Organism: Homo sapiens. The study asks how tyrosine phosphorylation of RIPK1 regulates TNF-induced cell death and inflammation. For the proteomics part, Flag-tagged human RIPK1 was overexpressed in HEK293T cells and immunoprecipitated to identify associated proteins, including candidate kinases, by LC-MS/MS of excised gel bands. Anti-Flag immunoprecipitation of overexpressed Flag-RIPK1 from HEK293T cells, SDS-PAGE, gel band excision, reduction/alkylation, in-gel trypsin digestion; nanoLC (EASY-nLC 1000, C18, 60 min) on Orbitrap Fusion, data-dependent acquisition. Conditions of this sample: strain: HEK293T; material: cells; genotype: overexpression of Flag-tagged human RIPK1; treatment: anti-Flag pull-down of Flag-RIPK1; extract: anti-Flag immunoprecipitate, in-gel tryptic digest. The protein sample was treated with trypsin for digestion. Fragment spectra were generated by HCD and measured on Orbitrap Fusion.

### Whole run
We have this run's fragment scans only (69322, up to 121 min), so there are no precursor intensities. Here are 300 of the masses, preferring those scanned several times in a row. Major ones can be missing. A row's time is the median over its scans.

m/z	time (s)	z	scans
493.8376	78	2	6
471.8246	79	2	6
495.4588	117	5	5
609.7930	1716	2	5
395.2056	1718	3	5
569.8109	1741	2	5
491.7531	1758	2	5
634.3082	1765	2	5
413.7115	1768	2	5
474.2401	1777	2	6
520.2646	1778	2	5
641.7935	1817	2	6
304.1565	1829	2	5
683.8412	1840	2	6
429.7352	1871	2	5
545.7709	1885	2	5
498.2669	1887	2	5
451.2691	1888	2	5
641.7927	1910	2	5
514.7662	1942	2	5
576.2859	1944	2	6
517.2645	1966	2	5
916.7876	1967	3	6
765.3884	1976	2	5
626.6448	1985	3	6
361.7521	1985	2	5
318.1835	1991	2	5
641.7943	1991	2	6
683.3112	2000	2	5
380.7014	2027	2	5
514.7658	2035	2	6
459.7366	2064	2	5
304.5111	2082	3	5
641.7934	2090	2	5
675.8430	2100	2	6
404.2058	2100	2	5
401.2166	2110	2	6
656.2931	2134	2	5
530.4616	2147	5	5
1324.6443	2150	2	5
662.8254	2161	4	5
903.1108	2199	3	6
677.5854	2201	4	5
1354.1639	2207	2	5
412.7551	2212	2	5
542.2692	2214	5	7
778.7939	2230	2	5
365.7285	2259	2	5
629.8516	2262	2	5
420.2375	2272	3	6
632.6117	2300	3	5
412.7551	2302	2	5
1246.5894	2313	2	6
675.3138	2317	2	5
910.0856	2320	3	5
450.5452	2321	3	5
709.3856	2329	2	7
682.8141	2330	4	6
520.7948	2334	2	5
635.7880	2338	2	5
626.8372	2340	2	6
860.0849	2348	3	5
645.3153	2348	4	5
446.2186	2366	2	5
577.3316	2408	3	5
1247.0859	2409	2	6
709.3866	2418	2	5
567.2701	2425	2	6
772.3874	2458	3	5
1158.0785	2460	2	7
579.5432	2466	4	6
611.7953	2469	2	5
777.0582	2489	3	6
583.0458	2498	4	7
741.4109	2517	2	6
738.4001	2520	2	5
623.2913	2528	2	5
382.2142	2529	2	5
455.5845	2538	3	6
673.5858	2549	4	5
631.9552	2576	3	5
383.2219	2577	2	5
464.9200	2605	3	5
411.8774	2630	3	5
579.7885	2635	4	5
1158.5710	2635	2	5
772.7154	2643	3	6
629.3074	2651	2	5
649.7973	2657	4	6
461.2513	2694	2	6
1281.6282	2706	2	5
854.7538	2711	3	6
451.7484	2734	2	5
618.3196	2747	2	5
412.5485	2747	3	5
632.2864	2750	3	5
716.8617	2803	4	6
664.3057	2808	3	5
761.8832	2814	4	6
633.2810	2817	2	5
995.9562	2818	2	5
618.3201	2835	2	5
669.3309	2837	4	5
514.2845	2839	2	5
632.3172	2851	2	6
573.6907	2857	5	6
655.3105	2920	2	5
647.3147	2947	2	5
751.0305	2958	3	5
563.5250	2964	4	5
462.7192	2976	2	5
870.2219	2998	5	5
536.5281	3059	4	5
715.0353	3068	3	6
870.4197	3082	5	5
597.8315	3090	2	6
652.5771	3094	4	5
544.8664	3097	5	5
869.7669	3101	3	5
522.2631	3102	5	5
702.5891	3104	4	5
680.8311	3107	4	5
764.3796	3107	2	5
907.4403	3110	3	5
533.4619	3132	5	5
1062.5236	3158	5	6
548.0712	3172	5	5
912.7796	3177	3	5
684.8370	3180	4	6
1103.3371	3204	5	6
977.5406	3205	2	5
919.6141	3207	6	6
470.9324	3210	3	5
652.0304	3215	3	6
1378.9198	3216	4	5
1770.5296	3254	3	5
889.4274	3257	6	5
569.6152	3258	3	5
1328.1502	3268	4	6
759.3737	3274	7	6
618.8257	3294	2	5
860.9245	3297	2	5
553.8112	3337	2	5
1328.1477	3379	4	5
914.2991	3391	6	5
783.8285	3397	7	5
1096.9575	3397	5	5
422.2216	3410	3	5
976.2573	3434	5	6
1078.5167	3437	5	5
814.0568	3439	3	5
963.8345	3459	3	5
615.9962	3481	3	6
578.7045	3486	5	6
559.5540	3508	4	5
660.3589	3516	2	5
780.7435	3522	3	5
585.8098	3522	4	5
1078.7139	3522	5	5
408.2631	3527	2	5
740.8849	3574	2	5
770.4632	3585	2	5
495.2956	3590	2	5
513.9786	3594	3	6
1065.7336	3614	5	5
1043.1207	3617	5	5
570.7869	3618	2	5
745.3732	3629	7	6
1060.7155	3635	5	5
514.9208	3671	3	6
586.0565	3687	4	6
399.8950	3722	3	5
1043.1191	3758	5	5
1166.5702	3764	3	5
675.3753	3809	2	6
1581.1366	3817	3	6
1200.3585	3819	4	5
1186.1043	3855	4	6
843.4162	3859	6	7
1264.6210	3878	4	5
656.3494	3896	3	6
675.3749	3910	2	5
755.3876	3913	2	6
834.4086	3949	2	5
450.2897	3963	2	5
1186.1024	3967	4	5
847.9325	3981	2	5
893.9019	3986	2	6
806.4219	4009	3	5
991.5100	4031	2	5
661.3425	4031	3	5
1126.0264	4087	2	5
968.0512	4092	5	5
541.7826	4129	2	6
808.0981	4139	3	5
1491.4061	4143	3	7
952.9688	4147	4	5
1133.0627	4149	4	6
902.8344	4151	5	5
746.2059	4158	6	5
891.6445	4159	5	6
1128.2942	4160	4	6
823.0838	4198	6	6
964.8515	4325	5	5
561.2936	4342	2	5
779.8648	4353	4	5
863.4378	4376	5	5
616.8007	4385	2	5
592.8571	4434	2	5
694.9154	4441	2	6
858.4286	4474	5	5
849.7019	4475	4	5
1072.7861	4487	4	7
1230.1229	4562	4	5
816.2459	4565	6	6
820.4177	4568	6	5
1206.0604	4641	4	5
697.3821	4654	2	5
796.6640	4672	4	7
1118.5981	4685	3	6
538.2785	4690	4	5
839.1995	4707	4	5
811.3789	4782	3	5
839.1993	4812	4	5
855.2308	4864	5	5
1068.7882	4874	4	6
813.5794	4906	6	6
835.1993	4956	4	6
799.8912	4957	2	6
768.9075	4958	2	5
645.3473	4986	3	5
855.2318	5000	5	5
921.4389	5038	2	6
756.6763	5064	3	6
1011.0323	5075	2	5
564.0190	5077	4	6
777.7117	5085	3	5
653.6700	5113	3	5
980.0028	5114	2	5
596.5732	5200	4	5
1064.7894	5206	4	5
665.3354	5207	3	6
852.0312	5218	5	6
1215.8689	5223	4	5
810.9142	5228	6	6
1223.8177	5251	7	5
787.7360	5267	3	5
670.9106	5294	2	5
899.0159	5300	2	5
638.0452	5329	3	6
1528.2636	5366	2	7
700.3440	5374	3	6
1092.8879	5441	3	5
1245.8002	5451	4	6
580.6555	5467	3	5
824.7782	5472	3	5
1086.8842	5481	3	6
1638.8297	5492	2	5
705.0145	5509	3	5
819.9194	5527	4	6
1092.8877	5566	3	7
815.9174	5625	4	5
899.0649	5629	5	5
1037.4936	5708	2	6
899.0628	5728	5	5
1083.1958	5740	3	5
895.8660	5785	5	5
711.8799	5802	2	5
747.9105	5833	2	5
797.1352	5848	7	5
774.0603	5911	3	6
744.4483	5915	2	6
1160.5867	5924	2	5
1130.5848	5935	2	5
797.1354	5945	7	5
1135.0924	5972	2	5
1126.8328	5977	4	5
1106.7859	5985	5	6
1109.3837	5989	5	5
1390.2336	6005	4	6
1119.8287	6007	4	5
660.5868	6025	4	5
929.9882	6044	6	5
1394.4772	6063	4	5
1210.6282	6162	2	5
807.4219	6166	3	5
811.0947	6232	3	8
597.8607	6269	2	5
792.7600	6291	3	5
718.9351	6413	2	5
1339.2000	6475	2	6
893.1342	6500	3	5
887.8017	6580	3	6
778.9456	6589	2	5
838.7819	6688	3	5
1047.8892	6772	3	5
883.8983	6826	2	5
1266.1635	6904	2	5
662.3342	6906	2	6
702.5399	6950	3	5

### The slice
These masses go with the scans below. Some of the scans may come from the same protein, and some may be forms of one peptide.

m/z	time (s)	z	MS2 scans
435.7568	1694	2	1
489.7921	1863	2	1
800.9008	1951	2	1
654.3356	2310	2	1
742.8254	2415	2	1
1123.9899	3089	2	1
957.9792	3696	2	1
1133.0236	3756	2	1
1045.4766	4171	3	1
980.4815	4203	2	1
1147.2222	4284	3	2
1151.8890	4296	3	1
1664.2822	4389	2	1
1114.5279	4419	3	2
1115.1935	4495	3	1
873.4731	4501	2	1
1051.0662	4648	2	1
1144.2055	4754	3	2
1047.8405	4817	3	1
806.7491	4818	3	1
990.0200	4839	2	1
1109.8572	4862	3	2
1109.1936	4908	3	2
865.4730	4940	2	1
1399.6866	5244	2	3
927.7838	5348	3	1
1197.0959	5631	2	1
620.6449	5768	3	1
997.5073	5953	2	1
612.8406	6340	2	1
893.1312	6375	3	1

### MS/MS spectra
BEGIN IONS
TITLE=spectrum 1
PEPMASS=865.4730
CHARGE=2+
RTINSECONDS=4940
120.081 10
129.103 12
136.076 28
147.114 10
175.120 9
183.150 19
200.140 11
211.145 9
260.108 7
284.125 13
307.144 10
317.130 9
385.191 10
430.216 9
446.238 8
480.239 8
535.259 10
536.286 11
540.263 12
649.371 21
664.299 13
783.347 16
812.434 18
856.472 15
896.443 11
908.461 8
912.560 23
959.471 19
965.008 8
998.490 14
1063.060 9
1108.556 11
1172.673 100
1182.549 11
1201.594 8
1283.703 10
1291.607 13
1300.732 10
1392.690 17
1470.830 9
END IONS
Fragment assignments: 175.120 y1+ +R, 912.560 y8+, 1172.673 y10+ +PY, 1300.732 y11+ +Q, 1470.830 y13+ +GL, 260.108 b2+ +QM, 317.130 b3+ +G, 430.216 b4+ +L, 1283.703 y11-NH3+, 540.263 b5-H2O+, 856.472 precursor-H2O++, 136.076 immonium Y
Match: QMGLQPYPEILVVSR [0.90]
Apparently also in the isolation window: HGLEVIYM[Oxidation]IEPIDEYC[Carbamidomethyl]VQQLK (3+), giving 147.114 y1+, 536.286 b5+, 649.371 b6+, 812.434 b7+, 959.471 b8+, 1182.549 y9+, 1201.594 b10+, 1392.690 y11+

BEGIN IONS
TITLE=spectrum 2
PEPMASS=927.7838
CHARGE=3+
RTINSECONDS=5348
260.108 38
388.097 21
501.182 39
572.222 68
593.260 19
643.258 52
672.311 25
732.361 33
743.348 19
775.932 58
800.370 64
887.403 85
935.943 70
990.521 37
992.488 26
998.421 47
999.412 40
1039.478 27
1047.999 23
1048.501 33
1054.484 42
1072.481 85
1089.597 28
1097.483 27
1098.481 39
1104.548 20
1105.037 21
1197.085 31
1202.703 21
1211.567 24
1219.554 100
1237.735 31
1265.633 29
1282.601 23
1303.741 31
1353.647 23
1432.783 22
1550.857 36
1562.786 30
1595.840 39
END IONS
Fragment assignments: 672.311 y6+, 743.348 y7+ +A, 800.370 y8+ +G, 887.403 y9+ +S, 1072.481 y11+ +GQ, 1219.554 y12+ +F, 1047.999 y19++, 1104.548 y20++ +I, 1197.085 y22++ +GQ, 990.521 b9+, 732.361 b13++, 1562.786 b14+ +V, 1282.601 b24++, 998.421 y10-NH3+, 1054.484 y11-H2O+, 1039.478 y19-NH3++, 1048.501 y19++ M+1
Match: SGPFGQIFRPDNFVFGQSGAGN[Ammonia-loss]NWAK [0.20] or SGPFGQIFRPDNFVFGQSGAGNN[Ammonia-loss]WAK [0.20]

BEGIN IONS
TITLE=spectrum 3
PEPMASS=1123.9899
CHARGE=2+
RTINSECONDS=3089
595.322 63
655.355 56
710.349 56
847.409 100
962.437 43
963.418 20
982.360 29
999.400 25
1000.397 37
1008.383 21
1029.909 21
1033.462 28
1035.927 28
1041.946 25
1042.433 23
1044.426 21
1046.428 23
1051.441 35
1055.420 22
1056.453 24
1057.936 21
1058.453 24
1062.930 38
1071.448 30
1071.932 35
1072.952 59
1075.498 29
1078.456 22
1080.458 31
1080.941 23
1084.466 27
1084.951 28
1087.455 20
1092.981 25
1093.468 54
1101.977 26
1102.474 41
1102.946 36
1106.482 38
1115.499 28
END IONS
Fragment assignments: none made
Match: no confident match

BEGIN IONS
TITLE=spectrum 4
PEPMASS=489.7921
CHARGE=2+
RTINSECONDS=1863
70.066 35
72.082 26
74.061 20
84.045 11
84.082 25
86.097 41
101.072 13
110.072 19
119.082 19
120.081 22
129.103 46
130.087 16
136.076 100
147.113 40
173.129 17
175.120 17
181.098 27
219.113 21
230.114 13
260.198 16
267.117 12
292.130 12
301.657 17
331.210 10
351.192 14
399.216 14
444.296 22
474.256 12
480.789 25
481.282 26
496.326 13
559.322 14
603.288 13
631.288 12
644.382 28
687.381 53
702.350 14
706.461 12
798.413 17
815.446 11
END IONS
Fragment assignments: 147.113 y1+ +K, 260.198 y2+ +L, 496.326 y4+ +HV, 706.461 y6+ +PI, 129.103 y1-H2O+, 130.087 y1-NH3+, 603.288 b6-NH3+, 301.657 b6-H2O++, 702.350 b7-NH3+, 351.192 b7-H2O++, 815.446 b8-NH3+, 101.072 a1+, 480.789 precursor-H2O++, 481.282 precursor-NH3++, 70.066 immonium P, 72.082 immonium V, 84.045 immonium Q-NH3, 84.082 immonium K-NH3, 86.097 immonium L/I, 110.072 immonium H
Match: QGSPIHVLK [0.99]

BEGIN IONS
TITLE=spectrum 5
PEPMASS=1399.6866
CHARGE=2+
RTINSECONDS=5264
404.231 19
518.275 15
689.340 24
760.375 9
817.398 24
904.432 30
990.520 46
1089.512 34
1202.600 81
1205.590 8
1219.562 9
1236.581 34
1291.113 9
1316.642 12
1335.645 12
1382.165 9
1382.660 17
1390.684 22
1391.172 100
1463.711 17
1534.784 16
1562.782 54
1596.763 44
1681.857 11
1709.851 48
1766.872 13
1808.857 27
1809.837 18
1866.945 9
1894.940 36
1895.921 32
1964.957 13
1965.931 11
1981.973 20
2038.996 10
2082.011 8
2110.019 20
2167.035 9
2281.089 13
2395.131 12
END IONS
Fragment assignments: 404.231 y3+ +WAK, 518.275 y4+ +N, 689.340 y6+ +GN, 760.375 y7+ +A, 817.398 y8+ +G, 904.432 y9+ +S, 1089.512 y11+ +GQ, 1236.581 y12+ +F, 1335.645 y13+ +V, 1596.763 y15+ +NF, 1808.857 y17+ +PD, 1964.957 y18+ +R, 1205.590 y22++, 990.520 b9+, 1202.600 b11+ +PD, 1316.642 b12+ +N, 1463.711 b13+ +F, 1562.782 b14+ +V, 1709.851 b15+ +F, 1766.872 b16+ +G, 1894.940 b17+ +Q, 1981.973 b18+ +S, 2038.996 b19+ +G, 2110.019 b20+ +A, 2167.035 b21+ +G, 2281.089 b22+ +N, 2395.131 b23+ +N, 1291.113 b24++ +W, 1219.562 y12-NH3+, 1534.784 a14+, 1681.857 a15+, 1866.945 a17+, 1390.684 precursor-H2O++, 1391.172 precursor-NH3++
Match: SGPFGQIFRPDNFVFGQSGAGNNWAK [0.99]

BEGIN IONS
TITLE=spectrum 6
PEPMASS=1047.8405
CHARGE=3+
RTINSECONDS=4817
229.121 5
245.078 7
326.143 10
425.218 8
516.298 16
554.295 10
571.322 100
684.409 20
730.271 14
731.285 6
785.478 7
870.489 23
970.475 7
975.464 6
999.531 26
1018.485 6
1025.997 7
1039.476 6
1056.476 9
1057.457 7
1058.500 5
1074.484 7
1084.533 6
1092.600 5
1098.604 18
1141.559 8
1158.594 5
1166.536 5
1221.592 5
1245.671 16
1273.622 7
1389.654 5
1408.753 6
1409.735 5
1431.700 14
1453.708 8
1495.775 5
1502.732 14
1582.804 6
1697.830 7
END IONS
Fragment assignments: 571.322 y5+, 684.409 y6+ +I, 870.489 y7+ +W, 999.531 y8+ +E, 1098.604 y9+ +V, 1245.671 y10+ +F, 1495.775 y12+ +SY, 1582.804 y13+ +S, 1697.830 y14+ +N[Deamidated], 229.121 b2+ +EV, 1074.484 b9+, 554.295 y5-NH3+, 1025.997 y17-NH3++, 730.271 b6-H2O+, 1056.476 b9-H2O+, 1057.457 b9-NH3+, 245.078 int. DE, 425.218 int. PNNV
Match: EVDEQM[Oxidation]LNVQNKN[Deamidated]SSYFVEWIPNNVK [0.80] or EVDEQM[Oxidation]LNVQN[Deamidated]KNSSYFVEWIPNNVK [0.10]

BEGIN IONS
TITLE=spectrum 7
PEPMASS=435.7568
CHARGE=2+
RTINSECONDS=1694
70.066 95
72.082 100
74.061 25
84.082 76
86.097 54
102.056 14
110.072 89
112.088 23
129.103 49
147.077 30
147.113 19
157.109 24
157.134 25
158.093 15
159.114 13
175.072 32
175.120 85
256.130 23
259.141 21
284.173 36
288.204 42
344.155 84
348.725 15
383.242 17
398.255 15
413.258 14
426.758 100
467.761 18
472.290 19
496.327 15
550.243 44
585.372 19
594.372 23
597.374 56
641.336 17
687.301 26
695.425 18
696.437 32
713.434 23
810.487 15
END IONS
Fragment assignments: 147.113 y1+ +K, 284.173 y2+ +H, 496.327 y4+ +VI, 696.437 y6+ +SL, 348.725 y6++, 175.072 b2+ +SS, 129.103 y1-H2O+, 147.077 a2+, 72.082 immonium V, 84.082 immonium K-NH3, 86.097 immonium L/I, 110.072 immonium H
Match: SSSLVIHK [0.95]
Apparently also in the isolation window: RQLPVTR (2+), giving 175.120 y1+, 398.255 b3+, 472.290 y4+, 585.372 y5+, 594.372 b5+, 695.425 b6+, 713.434 y6+

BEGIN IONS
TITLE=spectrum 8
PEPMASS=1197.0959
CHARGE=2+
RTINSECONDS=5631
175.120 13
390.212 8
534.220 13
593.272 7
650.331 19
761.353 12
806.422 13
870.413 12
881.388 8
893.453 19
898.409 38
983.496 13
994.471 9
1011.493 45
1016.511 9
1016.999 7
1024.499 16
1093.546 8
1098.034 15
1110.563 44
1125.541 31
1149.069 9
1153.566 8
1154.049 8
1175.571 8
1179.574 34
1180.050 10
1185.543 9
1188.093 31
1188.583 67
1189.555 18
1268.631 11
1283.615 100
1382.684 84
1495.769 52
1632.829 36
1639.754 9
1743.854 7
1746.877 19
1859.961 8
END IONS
Fragment assignments: 175.120 y1+ +R, 650.331 y5+, 806.422 y7+ +GV, 893.453 y8+ +S, 1024.499 y9+ +M, 1125.541 y10+ +T, 1283.615 y12+ +SA, 1382.684 y13+ +V, 1495.769 y14+ +L, 1632.829 y15+ +H, 1746.877 y16+ +N, 1859.961 y17+ +L, 1016.511 y19++ +GD, 1098.034 y20++ +Y, 534.220 b5+, 761.353 b7+ +LN, 898.409 b8+ +H, 1011.493 b9+ +L, 1110.563 b10+ +V, 1268.631 b12+ +SA, 1743.854 b17+, 881.388 b8-NH3+, 994.471 b9-NH3+, 1093.546 b10-NH3+, 1179.574 b11-H2O+, 870.413 a8+, 983.496 a9+, 1188.093 precursor-H2O++, 1188.583 precursor-NH3++
Match: PTYGDLNHLVSATMSGVTTC[Carbamidomethyl]LR [0.99]

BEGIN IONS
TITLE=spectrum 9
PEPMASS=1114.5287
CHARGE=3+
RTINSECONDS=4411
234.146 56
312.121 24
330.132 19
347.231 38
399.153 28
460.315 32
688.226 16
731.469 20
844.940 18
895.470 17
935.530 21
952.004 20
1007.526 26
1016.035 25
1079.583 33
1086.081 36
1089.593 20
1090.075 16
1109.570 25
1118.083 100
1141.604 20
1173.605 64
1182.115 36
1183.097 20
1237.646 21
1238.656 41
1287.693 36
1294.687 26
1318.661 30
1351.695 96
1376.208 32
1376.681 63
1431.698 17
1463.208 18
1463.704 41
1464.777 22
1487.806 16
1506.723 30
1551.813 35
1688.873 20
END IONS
Fragment assignments: none made
Match: unknown

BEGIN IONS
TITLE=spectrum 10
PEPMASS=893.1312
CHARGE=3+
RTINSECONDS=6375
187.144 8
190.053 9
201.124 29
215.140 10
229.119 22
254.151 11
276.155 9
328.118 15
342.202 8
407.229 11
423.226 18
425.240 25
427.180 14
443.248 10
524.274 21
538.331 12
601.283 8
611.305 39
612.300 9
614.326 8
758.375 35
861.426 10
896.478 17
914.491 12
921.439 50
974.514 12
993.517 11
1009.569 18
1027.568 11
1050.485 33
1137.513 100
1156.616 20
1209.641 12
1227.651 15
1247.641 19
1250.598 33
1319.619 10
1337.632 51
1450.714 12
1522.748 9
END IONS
Fragment assignments: 276.155 y2+ +EK, 423.226 y3+ +F, 524.274 y4+ +T, 611.305 y5+ +S, 758.375 y6+ +F, 921.439 y7+ +Y, 1050.485 y8+ +E, 1137.513 y9+ +S, 1250.598 y10+ +L, 1337.632 y11+ +S, 1450.714 y12+ +L, 229.119 b2+ +EV, 342.202 b3+ +L, 443.248 b4+ +T, 914.491 b8+, 1027.568 b9+ +L, 1156.616 b10+ +E, 1227.651 b11+ +A, 1319.619 y11-H2O+, 425.240 b4-H2O+, 538.331 b5-H2O+, 896.478 b8-H2O+, 1009.569 b9-H2O+, 1209.641 b11-H2O+, 201.124 a2+, 187.144 int. LT-CO, 215.140 int. LT
Match: EVLTLQETLEALSLSEYFSTFEK [0.99]

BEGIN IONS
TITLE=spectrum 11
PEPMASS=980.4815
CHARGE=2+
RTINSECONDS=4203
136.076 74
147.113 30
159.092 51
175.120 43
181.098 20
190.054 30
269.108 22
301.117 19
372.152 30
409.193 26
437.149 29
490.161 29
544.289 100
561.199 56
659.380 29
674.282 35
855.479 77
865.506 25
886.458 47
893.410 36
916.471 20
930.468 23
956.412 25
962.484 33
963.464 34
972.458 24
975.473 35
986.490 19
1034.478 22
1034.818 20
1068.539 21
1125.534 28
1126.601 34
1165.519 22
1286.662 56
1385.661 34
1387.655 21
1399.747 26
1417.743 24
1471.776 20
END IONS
Fragment assignments: 147.113 y1+ +K, 544.289 y4+ +PYH, 855.479 y7+ +PTI, 1286.662 y11+, 1399.747 y12+ +I, 190.054 b1+ +[Acetyl]-M[Oxidation], 490.161 b4+ +NGE, 561.199 b5+ +A, 674.282 b6+ +I, 301.117 int. NGE, 372.152 int. NGEA, 136.076 immonium Y
Match: [Acetyl]-M[Oxidation]NGEAIC[Carbamidomethyl]SALPTIPYHK [0.90]

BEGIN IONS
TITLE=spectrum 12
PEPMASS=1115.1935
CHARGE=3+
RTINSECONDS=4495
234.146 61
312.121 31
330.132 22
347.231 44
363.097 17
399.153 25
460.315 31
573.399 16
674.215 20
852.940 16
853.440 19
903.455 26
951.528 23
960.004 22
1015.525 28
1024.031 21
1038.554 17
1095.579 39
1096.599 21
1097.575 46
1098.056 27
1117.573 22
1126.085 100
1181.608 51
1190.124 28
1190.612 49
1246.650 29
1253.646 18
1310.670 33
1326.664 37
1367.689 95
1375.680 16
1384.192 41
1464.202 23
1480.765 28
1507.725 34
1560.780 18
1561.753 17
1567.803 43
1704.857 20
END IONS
Fragment assignments: 234.146 y2+ +SK, 347.231 y3+ +I, 460.315 y4+ +L, 573.399 y5+ +L, 951.528 y9+, 1038.554 y10+ +S, 1095.579 y11+ +G, 1253.646 y13+ +GT, 1310.670 y14+ +G, 1367.689 y15+ +G, 1480.765 y16+ +L, 1567.803 y17+ +S, 1704.857 y18+ +H, 852.940 y18++, 903.455 y19++ +T, 960.004 y20++ +L, 1024.031 y21++ +Q, 1097.575 y22++ +F, 1126.085 y23++ +G, 1190.124 y24++ +Q, 1246.650 y25++ +L, 1326.664 y26++ +C[Carbamidomethyl], 1384.192 y27++ +D, 1464.202 y28++ +C[Carbamidomethyl], 1507.725 y29++ +S, 330.132 b3+ +EAE, 1015.525 y21-NH3++, 1117.573 y23-NH3++, 1181.608 y24-NH3++, 1375.680 y27-NH3++, 312.121 b3-H2O+, 399.153 b4-H2O+, 674.215 b6-H2O+, 363.097 int. SC[Carbamidomethyl]D, 853.440 y18++ M+1
Match: EAESC[Carbamidomethyl]DC[Carbamidomethyl]LQGFQLTHSLGGGTGSGM[Dioxidation]GTLLISK [0.45] or EAESC[Carbamidomethyl]DC[Carbamidomethyl]LQGFQLTHSLGGGTGSGM[Dioxidation]GTLLLSK [0.45]

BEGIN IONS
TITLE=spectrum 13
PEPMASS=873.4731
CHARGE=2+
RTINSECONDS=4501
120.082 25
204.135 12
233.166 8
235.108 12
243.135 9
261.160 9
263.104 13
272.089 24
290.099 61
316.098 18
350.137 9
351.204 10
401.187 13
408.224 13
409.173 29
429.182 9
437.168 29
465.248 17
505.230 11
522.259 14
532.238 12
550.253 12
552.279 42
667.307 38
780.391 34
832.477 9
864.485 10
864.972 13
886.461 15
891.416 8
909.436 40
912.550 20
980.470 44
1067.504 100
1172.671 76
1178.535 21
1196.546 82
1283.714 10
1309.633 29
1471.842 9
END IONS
Fragment assignments: 912.550 y8+, 1172.671 y10+ +PY, 1283.714 y11-NH3+, 316.098 b3-NH3+, 429.182 b4-NH3+
Match: QM[Oxidation]GLQPYPEILVVSR [0.60]
Apparently also in the isolation window: SSDFLESAELDSGGFGK (2+), giving 204.135 y2+, 290.099 b3+, 351.204 y3+, 408.224 y4+, 437.168 b4+, 465.248 y5+, 550.253 b5+, 552.279 y6+, 667.307 y7+, 780.391 y8+, 909.436 y9+, 980.470 y10+, 1067.504 y11+, 1196.546 y12+, 1309.633 y13+

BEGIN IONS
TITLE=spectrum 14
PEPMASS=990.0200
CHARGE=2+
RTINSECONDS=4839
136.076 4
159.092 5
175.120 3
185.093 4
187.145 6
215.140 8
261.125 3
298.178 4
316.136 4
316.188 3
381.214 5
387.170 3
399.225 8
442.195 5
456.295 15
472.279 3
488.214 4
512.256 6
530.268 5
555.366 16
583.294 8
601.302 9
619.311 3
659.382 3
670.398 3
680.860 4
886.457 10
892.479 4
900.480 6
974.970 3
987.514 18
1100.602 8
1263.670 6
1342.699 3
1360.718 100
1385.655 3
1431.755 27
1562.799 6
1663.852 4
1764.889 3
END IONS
Fragment assignments: 175.120 y1+ +R, 456.295 y4+ +PLA, 555.366 y5+ +V, 670.398 y6+ +D, 900.480 y8+ +TE, 987.514 y9+ +S, 1100.602 y10+ +L, 1263.670 y11+ +Y, 1360.718 y12+ +P, 680.860 y12++, 1431.755 y13+ +A, 1562.799 y14+ +M, 1663.852 y15+ +T, 1764.889 y16+ +T, 215.140 b2+ +TL, 316.188 b3+ +T, 619.311 b6+ +TMA, 1342.699 y12-H2O+, 298.178 b3-H2O+, 399.225 b4-H2O+, 530.268 b5-H2O+, 601.302 b6-H2O+, 187.145 a2+, 261.125 int. PY, 136.076 immonium Y
Match: TLTTMAPYLSTEDVPLAR [0.99]

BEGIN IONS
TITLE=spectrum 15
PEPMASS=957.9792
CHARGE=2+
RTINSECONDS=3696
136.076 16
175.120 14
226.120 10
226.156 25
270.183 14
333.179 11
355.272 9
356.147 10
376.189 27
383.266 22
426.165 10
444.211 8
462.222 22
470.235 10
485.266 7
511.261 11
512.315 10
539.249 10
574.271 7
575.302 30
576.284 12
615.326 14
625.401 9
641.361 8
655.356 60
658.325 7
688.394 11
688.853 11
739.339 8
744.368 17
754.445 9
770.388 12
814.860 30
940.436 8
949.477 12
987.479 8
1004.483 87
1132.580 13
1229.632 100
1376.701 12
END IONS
Fragment assignments: 175.120 y1+ +R, 744.368 y7+, 1004.483 y9+ +PY, 1132.580 y10+ +K, 1229.632 y11+ +P, 615.326 y11++, 1376.701 y12+ +F, 688.853 y12++, 770.388 y13++ +Y, 376.189 b3+ +LFD, 539.249 b4+ +Y, 511.261 a4+, 226.156 int. PK, 426.165 int. FDY, 136.076 immonium Y
Match: LFDYFPKPYPNSEAAR [0.90]

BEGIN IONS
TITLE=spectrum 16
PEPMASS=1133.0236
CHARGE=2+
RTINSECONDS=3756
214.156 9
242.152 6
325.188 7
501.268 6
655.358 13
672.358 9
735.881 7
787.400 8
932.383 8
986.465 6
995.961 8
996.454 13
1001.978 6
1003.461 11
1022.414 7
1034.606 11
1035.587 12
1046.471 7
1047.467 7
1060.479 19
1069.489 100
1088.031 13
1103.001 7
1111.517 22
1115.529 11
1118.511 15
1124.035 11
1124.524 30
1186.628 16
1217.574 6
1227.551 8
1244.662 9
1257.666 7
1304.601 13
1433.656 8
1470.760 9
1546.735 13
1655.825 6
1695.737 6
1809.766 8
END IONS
Fragment assignments: 787.400 y6+, 1003.461 y8+ +SE, 1118.511 y9+ +D, 1217.574 y10+ +V, 1304.601 y11+ +S, 1433.656 y12+ +E, 1695.737 y14+ +DM[Oxidation], 1809.766 y15+ +N, 242.152 b2+ +QI, 986.465 y8-NH3+, 1060.479 y18-NH3++, 325.188 b3-H2O+, 214.156 a2+, 1124.035 precursor-H2O++, 1124.524 precursor-NH3++
Match: QITLNDM[Oxidation]ESVDSEYYNSLK [0.99]

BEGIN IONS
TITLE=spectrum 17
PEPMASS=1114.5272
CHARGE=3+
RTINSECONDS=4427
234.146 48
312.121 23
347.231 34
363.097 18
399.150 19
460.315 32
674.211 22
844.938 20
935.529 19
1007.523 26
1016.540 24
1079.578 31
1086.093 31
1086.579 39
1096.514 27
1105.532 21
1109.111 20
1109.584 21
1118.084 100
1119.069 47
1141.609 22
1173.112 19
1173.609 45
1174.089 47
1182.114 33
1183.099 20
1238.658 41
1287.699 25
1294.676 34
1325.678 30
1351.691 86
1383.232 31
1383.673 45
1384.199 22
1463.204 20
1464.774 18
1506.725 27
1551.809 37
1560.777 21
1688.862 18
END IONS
Fragment assignments: 234.146 y2+ +SK, 347.231 y3+ +I, 460.315 y4+ +L, 935.529 y9+, 1079.578 y11+ +GS, 1294.676 y14+ +GGT, 1351.691 y15+ +G, 1464.774 y16+ +L, 1551.809 y17+ +S, 1688.862 y18+ +H, 844.938 y18++, 1118.084 y23++, 1182.114 y24++ +Q, 1238.658 y25++ +L, 1325.678 y26++ +C[Propionamide], 1463.204 y28++ +C[Carbamidomethyl]D, 1506.725 y29++ +S, 1287.699 y15-CH4SO+, 1007.523 y21-NH3++, 1173.112 y24-H2O++, 1173.609 y24-NH3++, 312.121 b3-H2O+, 399.150 b4-H2O+, 674.211 b6-H2O+, 363.097 int. SC[Carbamidomethyl]D
Match: EAESC[Carbamidomethyl]DC[Propionamide]LQGFQLTHSLGGGTGSGM[Oxidation]GTLLISK [0.45] or EAESC[Carbamidomethyl]DC[Propionamide]LQGFQLTHSLGGGTGSGM[Oxidation]GTLLLSK [0.45]

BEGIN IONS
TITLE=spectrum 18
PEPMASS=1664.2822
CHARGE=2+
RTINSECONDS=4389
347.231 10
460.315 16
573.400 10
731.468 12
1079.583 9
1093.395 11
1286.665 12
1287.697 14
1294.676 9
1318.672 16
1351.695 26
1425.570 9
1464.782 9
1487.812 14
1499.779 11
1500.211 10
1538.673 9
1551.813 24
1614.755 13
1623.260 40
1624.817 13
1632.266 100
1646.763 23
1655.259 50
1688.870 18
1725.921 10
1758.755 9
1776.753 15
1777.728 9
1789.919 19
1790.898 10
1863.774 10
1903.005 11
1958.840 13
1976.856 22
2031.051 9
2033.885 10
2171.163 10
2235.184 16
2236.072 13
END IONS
Fragment assignments: 347.231 y3+ +ISK, 460.315 y4+ +L, 573.400 y5+ +L, 731.468 y7+ +GT, 1079.583 y11+, 1294.676 y14+ +GGT, 1351.695 y15+ +G, 1464.782 y16+ +L, 1551.813 y17+ +S, 1688.870 y18+ +H, 1789.919 y19+ +T, 1903.005 y20+ +L, 2031.051 y21+ +Q, 1318.672 y26++, 1093.395 b9+, 1776.753 b15+, 1863.774 b16+ +S, 1976.856 b17+ +L, 2033.885 b18+ +G, 1287.697 y15-CH4SO+, 1487.812 y17-CH4SO+, 1725.921 y19-CH4SO+, 2171.163 y23-CH4SO+, 1286.665 y26-CH4SO++, 1958.840 b17-H2O+, 1655.259 precursor-H2O++
Match: EAESC[Carbamidomethyl]DC[Carbamidomethyl]LQGFQLTHSLGGGTGSGM[Oxidation]GTLLISK [0.65] or EAESC[Carbamidomethyl]DC[Carbamidomethyl]LQGFQLTHSLGGGTGSGM[Oxidation]GTLLLSK [0.25]

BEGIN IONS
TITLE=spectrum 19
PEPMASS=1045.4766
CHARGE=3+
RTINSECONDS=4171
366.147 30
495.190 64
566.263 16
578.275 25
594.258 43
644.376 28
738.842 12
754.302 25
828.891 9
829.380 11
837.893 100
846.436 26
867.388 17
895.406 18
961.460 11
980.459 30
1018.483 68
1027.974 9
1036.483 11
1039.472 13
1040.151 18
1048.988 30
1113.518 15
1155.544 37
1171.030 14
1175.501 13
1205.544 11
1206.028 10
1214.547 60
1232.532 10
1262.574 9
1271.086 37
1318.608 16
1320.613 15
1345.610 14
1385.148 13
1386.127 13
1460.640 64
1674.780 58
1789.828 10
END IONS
Fragment assignments: 644.376 y5+, 846.436 y7+ +SD, 961.460 y8+ +D, 1018.483 y9+ +G, 1155.544 y10+ +H, 578.275 y10++, 1318.608 y11+ +Y, 738.842 y13++ +GT, 1674.780 y15+ +PT, 837.893 y15++, 895.406 y16++ +D, 980.459 y18++ +GI, 1048.988 y19++ +H, 1113.518 y20++ +E, 1171.030 y21++ +D, 1214.547 y22++ +S, 1271.086 y23++ +I, 1320.613 y24++ +V, 1385.148 y25++ +E, 366.147 b2+ +FW[Dioxidation], 495.190 b3+ +E, 594.258 b4+ +V, 1175.501 b9+, 1232.532 b10+ +G, 1345.610 b11+ +I, 1460.640 b12+ +D, 828.891 y15-H2O++, 829.380 y15-NH3++, 1205.544 y22-H2O++, 1206.028 y22-NH3++, 1262.574 y23-NH3++, 566.263 a4+, 1039.472 precursor-H2O+++
Match: FW[Dioxidation]EVISDEHGIDPTGTYHGDSDLQLDR [0.90]

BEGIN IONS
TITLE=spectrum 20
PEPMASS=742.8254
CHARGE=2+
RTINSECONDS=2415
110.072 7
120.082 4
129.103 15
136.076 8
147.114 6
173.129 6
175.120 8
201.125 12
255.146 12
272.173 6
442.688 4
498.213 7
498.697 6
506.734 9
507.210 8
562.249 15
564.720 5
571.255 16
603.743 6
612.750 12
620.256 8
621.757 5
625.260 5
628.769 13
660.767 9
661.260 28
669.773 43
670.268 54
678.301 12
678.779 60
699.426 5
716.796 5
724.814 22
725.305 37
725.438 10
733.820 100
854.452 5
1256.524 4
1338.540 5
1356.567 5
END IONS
Fragment assignments: none made
Match: no confident match

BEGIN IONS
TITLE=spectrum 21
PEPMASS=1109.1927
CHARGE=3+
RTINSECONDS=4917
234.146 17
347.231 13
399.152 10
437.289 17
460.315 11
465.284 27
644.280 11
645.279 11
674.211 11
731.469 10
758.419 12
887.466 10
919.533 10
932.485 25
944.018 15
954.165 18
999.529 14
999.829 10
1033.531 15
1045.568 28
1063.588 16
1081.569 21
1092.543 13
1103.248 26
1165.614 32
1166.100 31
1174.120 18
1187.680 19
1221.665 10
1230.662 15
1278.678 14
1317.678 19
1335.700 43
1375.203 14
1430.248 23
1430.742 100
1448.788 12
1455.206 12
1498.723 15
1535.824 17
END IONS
Fragment assignments: 234.146 y2+ +SK, 347.231 y3+ +I, 460.315 y4+ +L, 731.469 y7+ +GTL, 919.533 y9+ +GM, 1063.588 y11+ +GS, 1221.665 y13+ +GT, 1278.678 y14+ +G, 1335.700 y15+ +G, 1448.788 y16+ +L, 1535.824 y17+ +S, 887.466 y19++ +TH, 944.018 y20++ +L, 1081.569 y22++ +FQ, 1174.120 y24++ +QG, 1230.662 y25++ +L, 1317.678 y26++ +C[Propionamide], 1375.203 y27++ +D, 1455.206 y28++ +C[Carbamidomethyl], 1498.723 y29++ +S, 1045.568 y11-H2O+, 999.529 y21-NH3++, 399.152 b4-H2O+, 674.211 b6-H2O+
Match: EAESC[Carbamidomethyl]DC[Propionamide]LQGFQLTHSLGGGTGSGMGTLLISK [0.35] or EAESC[Carbamidomethyl]DC[Propionamide]LQGFQLTHSLGGGTGSGMGTLLLSK [0.35]

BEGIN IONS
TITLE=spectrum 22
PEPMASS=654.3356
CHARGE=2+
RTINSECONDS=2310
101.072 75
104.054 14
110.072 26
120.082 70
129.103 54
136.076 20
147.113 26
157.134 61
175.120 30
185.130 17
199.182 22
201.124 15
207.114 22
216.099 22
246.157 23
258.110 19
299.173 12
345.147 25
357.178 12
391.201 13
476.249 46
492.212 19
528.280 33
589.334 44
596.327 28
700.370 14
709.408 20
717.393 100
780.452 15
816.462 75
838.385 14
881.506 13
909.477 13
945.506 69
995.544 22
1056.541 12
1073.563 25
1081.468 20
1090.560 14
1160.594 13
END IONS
Fragment assignments: 175.120 y1+ +R, 246.157 y2+ +A, 476.249 y4+ +TE, 589.334 y5+ +I, 717.393 y6+ +Q, 816.462 y7+ +V, 945.506 y8+ +E, 1073.563 y9+ +Q, 1160.594 y10+ +S, 492.212 b4+, 700.370 y6-NH3+, 1056.541 y9-NH3+, 528.280 y9-H2O++, 207.114 a2+, 216.099 int. SQ, 258.110 int. QE, 357.178 int. QEV, 101.072 immonium Q, 120.082 immonium F
Match: FSQEVQITEAR [0.99]

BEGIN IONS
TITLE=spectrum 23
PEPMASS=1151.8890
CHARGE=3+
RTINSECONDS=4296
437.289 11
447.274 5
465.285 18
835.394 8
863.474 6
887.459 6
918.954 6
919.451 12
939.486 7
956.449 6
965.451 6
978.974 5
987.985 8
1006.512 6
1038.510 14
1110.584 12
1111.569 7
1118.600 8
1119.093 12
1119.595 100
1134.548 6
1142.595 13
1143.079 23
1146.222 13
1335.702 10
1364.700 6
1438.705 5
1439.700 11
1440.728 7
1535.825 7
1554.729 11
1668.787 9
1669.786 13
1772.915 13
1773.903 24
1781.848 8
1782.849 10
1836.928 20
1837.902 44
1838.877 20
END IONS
Fragment assignments: 1335.702 y15+, 1535.825 y17+ +SL, 1773.903 y19+ +TH, 887.459 y19++, 1554.729 y30-NH3++, 1146.222 precursor-NH3+++
Match: KEAESC[Carbamidomethyl]D[Methyl]C[Carbamidomethyl]LQGFQLTHSLGGGTGSGMGTLLISK [0.10] or KE[Methyl]AESC[Carbamidomethyl]DC[Carbamidomethyl]LQGFQLTHSLGGGTGSGMGTLLISK [0.05] or KEAE[Methyl]SC[Carbamidomethyl]DC[Carbamidomethyl]LQGFQLTHSLGGGTGSGMGTLLISK [0.05] or K[Methyl]EAESC[Carbamidomethyl]DC[Carbamidomethyl]LQGFQLTHSLGGGTGSGMGTLLISK [0.05]

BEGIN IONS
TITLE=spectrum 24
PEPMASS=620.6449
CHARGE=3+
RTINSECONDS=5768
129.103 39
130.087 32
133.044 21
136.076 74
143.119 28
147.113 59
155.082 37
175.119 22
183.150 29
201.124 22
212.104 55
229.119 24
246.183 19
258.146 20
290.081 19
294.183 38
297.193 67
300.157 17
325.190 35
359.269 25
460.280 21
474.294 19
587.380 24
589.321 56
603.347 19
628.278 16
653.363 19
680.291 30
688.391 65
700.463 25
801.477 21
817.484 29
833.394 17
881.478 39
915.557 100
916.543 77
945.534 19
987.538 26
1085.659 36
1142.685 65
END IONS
Fragment assignments: 175.119 y1+ +R, 603.347 y5+, 817.484 y7+ +TI, 945.534 y8+ +Q
Match: EQDWDQIQTIDSLLR [0.90]

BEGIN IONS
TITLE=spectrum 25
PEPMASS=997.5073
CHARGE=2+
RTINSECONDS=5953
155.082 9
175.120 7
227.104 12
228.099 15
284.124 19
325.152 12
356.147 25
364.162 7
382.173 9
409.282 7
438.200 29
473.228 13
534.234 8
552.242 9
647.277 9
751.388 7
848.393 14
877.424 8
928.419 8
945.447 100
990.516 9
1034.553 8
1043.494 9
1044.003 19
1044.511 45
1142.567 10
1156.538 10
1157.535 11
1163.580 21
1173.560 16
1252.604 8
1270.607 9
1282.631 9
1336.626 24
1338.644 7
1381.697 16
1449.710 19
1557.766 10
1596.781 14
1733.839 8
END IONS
Fragment assignments: 175.120 y1+ +R, 877.424 y7+, 990.516 y8+ +L, 1252.604 y10+ +FD
Match: TVNIWQFDLETLC[Carbamidomethyl]QAR [0.90]

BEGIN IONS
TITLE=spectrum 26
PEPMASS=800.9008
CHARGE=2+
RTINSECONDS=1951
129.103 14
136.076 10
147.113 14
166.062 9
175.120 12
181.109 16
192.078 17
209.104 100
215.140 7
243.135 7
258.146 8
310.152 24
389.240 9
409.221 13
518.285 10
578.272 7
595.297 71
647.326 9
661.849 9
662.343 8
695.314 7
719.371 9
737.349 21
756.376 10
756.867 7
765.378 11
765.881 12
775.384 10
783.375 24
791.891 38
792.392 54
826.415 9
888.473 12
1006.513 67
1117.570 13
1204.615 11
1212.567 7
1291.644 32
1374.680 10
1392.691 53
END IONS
Fragment assignments: 147.113 y1+ +K, 389.240 y3+ +LE, 518.285 y4+ +E, 647.326 y5+ +E, 775.384 y6+ +Q, 888.473 y7+ +L, 1117.570 y9+ +TQ, 1204.615 y10+ +S, 1291.644 y11+ +S, 1392.691 y12+ +T, 765.378 y13++ +H, 209.104 b2+ +AH, 310.152 b3+ +T, 826.415 b8+, 1212.567 b11+ +QEE, 129.103 y1-H2O+, 258.146 y2-H2O+, 1374.680 y12-H2O+, 756.376 y13-H2O++, 756.867 y13-NH3++, 695.314 b7-H2O+, 181.109 a2+, 791.891 precursor-H2O++, 792.392 precursor-NH3++, 215.140 int. EL-CO, 243.135 int. EL, 765.881 y13++ M+1
Match: AHTSSTQLQEELEK [0.99]

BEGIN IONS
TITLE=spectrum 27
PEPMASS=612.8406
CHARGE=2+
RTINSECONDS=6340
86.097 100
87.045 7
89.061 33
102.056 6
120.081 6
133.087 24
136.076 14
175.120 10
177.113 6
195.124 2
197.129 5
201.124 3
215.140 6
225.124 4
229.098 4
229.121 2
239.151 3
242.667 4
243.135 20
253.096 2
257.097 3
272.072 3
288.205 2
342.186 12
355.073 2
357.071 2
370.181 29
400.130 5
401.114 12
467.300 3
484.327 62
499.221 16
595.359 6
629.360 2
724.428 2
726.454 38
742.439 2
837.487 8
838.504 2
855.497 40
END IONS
Fragment assignments: 175.120 y1+ +R, 288.205 y2+ +L, 484.327 y4+ +PV, 726.454 y6+ +LE, 855.497 y7+ +E, 257.097 b2+ +C[Pyro-carbamidomethyl]L, 370.181 b3+ +I, 499.221 b4+ +E, 467.300 y4-NH3+, 595.359 y5-H2O+, 837.487 y7-H2O+, 229.098 a2+, 342.186 a3+, 197.129 int. PV, 215.140 int. IE-CO, 225.124 int. IE-H2O, 243.135 int. IE, 86.097 immonium L/I, 102.056 immonium E
Match: C[Pyro-carbamidomethyl]LIELEPVLR [0.75]

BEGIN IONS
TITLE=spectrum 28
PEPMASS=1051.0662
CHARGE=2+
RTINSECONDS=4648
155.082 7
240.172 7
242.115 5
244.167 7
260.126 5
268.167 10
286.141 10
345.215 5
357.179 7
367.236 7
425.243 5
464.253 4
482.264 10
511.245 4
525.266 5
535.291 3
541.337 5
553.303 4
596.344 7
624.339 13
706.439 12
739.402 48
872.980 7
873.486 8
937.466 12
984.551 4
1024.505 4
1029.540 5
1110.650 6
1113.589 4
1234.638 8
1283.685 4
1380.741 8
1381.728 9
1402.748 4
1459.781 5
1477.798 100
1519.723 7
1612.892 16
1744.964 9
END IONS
Fragment assignments: 244.167 y2+ +PK, 541.337 y5+ +SPL, 1113.589 y10+, 1283.685 y12+ +AV, 1380.741 y13+ +P, 1477.798 y14+ +P, 739.402 y14++, 1744.964 y17+ +PGI, 872.980 y17++, 286.141 b3+ +VDA, 357.179 b4+ +A, 624.339 b7+ +PGI, 1459.781 y14-H2O+, 596.344 a7+, 155.082 int. PG, 268.167 int. PGI, 873.486 y17++ M+1
Match: VDAAPGIPPAVESIQDSPLPK [0.99]

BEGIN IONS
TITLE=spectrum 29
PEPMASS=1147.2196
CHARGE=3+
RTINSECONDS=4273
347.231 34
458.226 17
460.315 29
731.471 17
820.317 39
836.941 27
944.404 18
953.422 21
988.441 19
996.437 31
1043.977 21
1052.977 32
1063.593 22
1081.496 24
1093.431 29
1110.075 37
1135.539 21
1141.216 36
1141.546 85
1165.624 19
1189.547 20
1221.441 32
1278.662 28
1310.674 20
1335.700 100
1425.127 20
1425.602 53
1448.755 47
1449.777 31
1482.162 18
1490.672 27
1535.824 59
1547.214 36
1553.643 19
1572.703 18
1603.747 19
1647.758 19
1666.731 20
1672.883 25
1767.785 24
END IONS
Fragment assignments: 347.231 y3+ +ISK, 460.315 y4+ +L, 731.471 y7+ +GTL, 1063.593 y11+, 1278.662 y14+ +GGT, 1335.700 y15+ +G, 1535.824 y17+ +SL, 1672.883 y18+ +H, 836.941 y18++, 1110.075 y23++, 1310.674 y26++ +C[Carbamidomethyl]LQ, 458.226 b4+, 820.317 b7+ +SC[Carbamidomethyl]D, 1093.431 b9+ +C[Carbamidomethyl]L, 1425.602 b12+ +QGF, 1553.643 b13+ +Q, 1666.731 b14+ +L, 1767.785 b15+ +T, 996.437 b17++ +HS, 1052.977 b18++ +L, 1081.496 b19++ +G, 1490.672 b29++, 1547.214 b30++ +L, 1603.747 b31++ +I, 1647.758 y32-NH3++, 944.404 b16-NH3++, 1043.977 b18-H2O++, 1425.127 b28-H2O++, 1482.162 b29-NH3++, 1141.216 precursor-H2O+++, 1141.546 precursor-NH3+++
Match: KEAESC[Carbamidomethyl]DC[Carbamidomethyl]LQGFQLTHSLGGGTGSGMGTLLISK [0.70] or KEAESC[Carbamidomethyl]DC[Carbamidomethyl]LQGFQLTHSLGGGTGSGMGTLLLSK [0.25]

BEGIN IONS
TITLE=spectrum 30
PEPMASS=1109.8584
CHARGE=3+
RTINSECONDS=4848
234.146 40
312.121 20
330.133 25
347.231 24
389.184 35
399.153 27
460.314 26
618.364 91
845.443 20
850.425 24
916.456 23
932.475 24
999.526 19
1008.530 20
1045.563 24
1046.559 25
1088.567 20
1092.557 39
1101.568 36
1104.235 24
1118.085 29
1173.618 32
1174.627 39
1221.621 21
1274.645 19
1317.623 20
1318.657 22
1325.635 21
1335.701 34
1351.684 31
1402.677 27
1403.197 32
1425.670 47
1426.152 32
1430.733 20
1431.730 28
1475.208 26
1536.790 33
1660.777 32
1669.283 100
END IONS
Fragment assignments: 234.146 y2+ +SK, 347.231 y3+ +I, 460.314 y4+ +L, 1351.684 y15+, 1118.085 y23++, 1318.657 y26++ +C[Carbamidomethyl]LQ, 330.133 b3+ +EAE, 1173.618 y24-NH3++, 312.121 b3-H2O+, 399.153 b4-H2O+
Match: EAESC[Carbamidomethyl]DC[Carbamidomethyl]LQGFQLTHSLGGGTGSGM[Oxidation]GTLLISK [0.35]

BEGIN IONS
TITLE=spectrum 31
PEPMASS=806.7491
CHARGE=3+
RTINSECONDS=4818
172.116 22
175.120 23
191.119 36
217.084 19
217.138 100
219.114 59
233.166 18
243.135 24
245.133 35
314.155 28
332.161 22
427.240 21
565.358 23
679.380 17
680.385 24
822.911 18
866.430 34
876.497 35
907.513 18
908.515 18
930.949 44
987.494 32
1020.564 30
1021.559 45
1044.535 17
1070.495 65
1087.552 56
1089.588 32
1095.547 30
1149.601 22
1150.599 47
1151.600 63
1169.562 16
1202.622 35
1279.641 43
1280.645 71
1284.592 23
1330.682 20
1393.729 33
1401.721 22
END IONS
Fragment assignments: 876.497 y7+, 1202.622 y10+ +NPD, 1330.682 y11+ +Q, 1401.721 y12+ +A, 822.911 y14++ +GW, 866.430 y15++ +S, 930.949 y16++ +E, 987.494 y17++ +I, 1087.552 y19++ +SL, 245.133 b2+ +MI, 314.155 b3-H2O+, 427.240 b4-H2O+, 217.138 a2+, 332.161 int. PSF
Match: MISLIESGWAQNPDERPSFLK [0.99]

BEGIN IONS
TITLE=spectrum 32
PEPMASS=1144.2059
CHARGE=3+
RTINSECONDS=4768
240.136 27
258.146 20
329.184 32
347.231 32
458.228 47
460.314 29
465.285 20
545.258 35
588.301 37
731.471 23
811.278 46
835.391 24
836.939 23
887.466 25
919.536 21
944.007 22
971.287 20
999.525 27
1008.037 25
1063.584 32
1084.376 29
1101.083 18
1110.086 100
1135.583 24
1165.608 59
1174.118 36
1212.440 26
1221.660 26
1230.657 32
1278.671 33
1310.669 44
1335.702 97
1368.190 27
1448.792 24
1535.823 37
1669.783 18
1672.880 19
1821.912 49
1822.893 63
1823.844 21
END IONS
Fragment assignments: 347.231 y3+ +ISK, 460.314 y4+ +L, 731.471 y7+ +GTL, 919.536 y9+ +GM, 1063.584 y11+ +GS, 1221.660 y13+ +GT, 1278.671 y14+ +G, 1335.702 y15+ +G, 1448.792 y16+ +L, 1535.823 y17+ +S, 1672.880 y18+ +H, 836.939 y18++, 887.466 y19++ +T, 944.007 y20++ +L, 1008.037 y21++ +Q, 1110.086 y23++ +GF, 1174.118 y24++ +Q, 1230.657 y25++ +L, 1310.669 y26++ +C[Carbamidomethyl], 1368.190 y27++ +D, 258.146 b2+ +KE, 329.184 b3+ +A, 458.228 b4+ +E, 545.258 b5+ +S, 811.278 b7+ +C[Trioxidation]D, 1212.440 b10+ +C[Carbamidomethyl]LQ, 999.525 y21-NH3++, 1101.083 y23-H2O++, 1165.608 y24-NH3++, 240.136 b2-H2O+
Match: KEAESC[Trioxidation]DC[Carbamidomethyl]LQGFQLTHSLGGGTGSGMGTLLISK [0.45] or KEAESC[Trioxidation]DC[Carbamidomethyl]LQGFQLTHSLGGGTGSGMGTLLLSK [0.45]

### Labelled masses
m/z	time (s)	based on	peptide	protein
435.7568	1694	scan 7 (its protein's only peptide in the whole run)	SSSLVIHK	CCDC34 (rests on one peptide)
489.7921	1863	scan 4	QGSPIHVLK	AAMP
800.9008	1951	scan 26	AHTSSTQLQEELEK	SEC23IP
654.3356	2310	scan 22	FSQEVQITEAR	RRM2
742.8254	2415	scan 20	unlabelled	-
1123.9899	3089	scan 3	unlabelled	-
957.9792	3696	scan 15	LFDYFPKPYPNSEAAR	CYC1
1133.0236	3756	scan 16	QITLNDM[Oxidation]ESVDSEYYNSLK	NEDD4L
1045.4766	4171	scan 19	FW[Dioxidation]EVISDEHGIDPTGTYHGDSDLQLDR	TUBB
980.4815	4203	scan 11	[Acetyl]-M[Oxidation]NGEAIC[Carbamidomethyl]SALPTIPYHK	RIPK2
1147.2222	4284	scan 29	KEAESC[Carbamidomethyl]DC[Carbamidomethyl]LQGFQLTHSLGGGTGSGMGTLLISK (I or L uncertain)	TUBB (or a close relative)
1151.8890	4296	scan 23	KEAESC[Carbamidomethyl]D[Methyl]C[Carbamidomethyl]LQGFQLTHSLGGGTGSGMGTLLISK (only a guess)	TUBB (or a close relative), if the peptide is right
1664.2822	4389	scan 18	EAESC[Carbamidomethyl]DC[Carbamidomethyl]LQGFQLTHSLGGGTGSGM[Oxidation]GTLLISK (I or L uncertain)	TUBB (or a close relative)
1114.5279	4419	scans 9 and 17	EAESC[Carbamidomethyl]DC[Propionamide]LQGFQLTHSLGGGTGSGM[Oxidation]GTLLISK (I or L uncertain)	TUBB (or a close relative)
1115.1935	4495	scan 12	EAESC[Carbamidomethyl]DC[Carbamidomethyl]LQGFQLTHSLGGGTGSGM[Dioxidation]GTLLISK (I or L uncertain)	TUBB (or a close relative)
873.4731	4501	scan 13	QM[Oxidation]GLQPYPEILVVSR (uncertain)	RIPK2, if the peptide is right
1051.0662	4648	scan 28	VDAAPGIPPAVESIQDSPLPK	TBCC
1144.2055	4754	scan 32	KEAESC[Trioxidation]DC[Carbamidomethyl]LQGFQLTHSLGGGTGSGMGTLLISK (I or L uncertain)	TUBB (or a close relative)
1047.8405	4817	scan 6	EVDEQM[Oxidation]LNVQNKN[Deamidated]SSYFVEWIPNNVK (site uncertain)	TUBB (or a close relative)
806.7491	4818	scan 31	MISLIESGWAQNPDERPSFLK	RIPK2
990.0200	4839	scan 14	TLTTMAPYLSTEDVPLAR	IPO4
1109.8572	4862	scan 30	EAESC[Carbamidomethyl]DC[Carbamidomethyl]LQGFQLTHSLGGGTGSGM[Oxidation]GTLLISK (only a guess)	TUBB (or a close relative), if the peptide is right
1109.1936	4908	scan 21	EAESC[Carbamidomethyl]DC[Propionamide]LQGFQLTHSLGGGTGSGMGTLLISK (only a guess)	TUBB (or a close relative), if the peptide is right
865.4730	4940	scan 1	QMGLQPYPEILVVSR	RIPK2
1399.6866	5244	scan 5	SGPFGQIFRPDNFVFGQSGAGNNWAK	TUBB (or a close relative)
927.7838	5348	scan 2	SGPFGQIFRPDNFVFGQSGAGN[Ammonia-loss]NWAK (only a guess)	TUBB (or a close relative), if the peptide is right
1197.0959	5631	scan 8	PTYGDLNHLVSATMSGVTTC[Carbamidomethyl]LR	TUBB (or a close relative)
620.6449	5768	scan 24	EQDWDQIQTIDSLLR	AMMECR1L
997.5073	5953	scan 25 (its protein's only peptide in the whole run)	TVNIWQFDLETLC[Carbamidomethyl]QAR	WDSUB1 (rests on one peptide)
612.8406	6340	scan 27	C[Pyro-carbamidomethyl]LIELEPVLR (uncertain)	RIPK2, if the peptide is right
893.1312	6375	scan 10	EVLTLQETLEALSLSEYFSTFEK	SEC23IP

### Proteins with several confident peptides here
- Scans 1, 11 and 31: 3 peptides of Receptor-interacting serine/threonine-protein kinase 2 (RIPK2, O43353). These scans cover residues 1-17, 265-285 and 514-528 of its 540 residues. Scans 13 and 27 may belong here too.
- Scans 5, 6, 8, 12, 17, 18, 19, 29 and 32: 6 peptides of Tubulin beta chain (TUBB, P07437). These scans cover residues 20-46, 78-103, 122-154, 220-241 and 325-350 of its 444 residues. 5 of the peptides could also come from a close relative. Scans 2, 21, 23 and 30 may belong here too.
- Scans 10 and 26: 2 peptides of SEC23-interacting protein (SEC23IP, Q9Y6Y8). These scans cover residues 645-667 and 891-904 of its 1000 residues.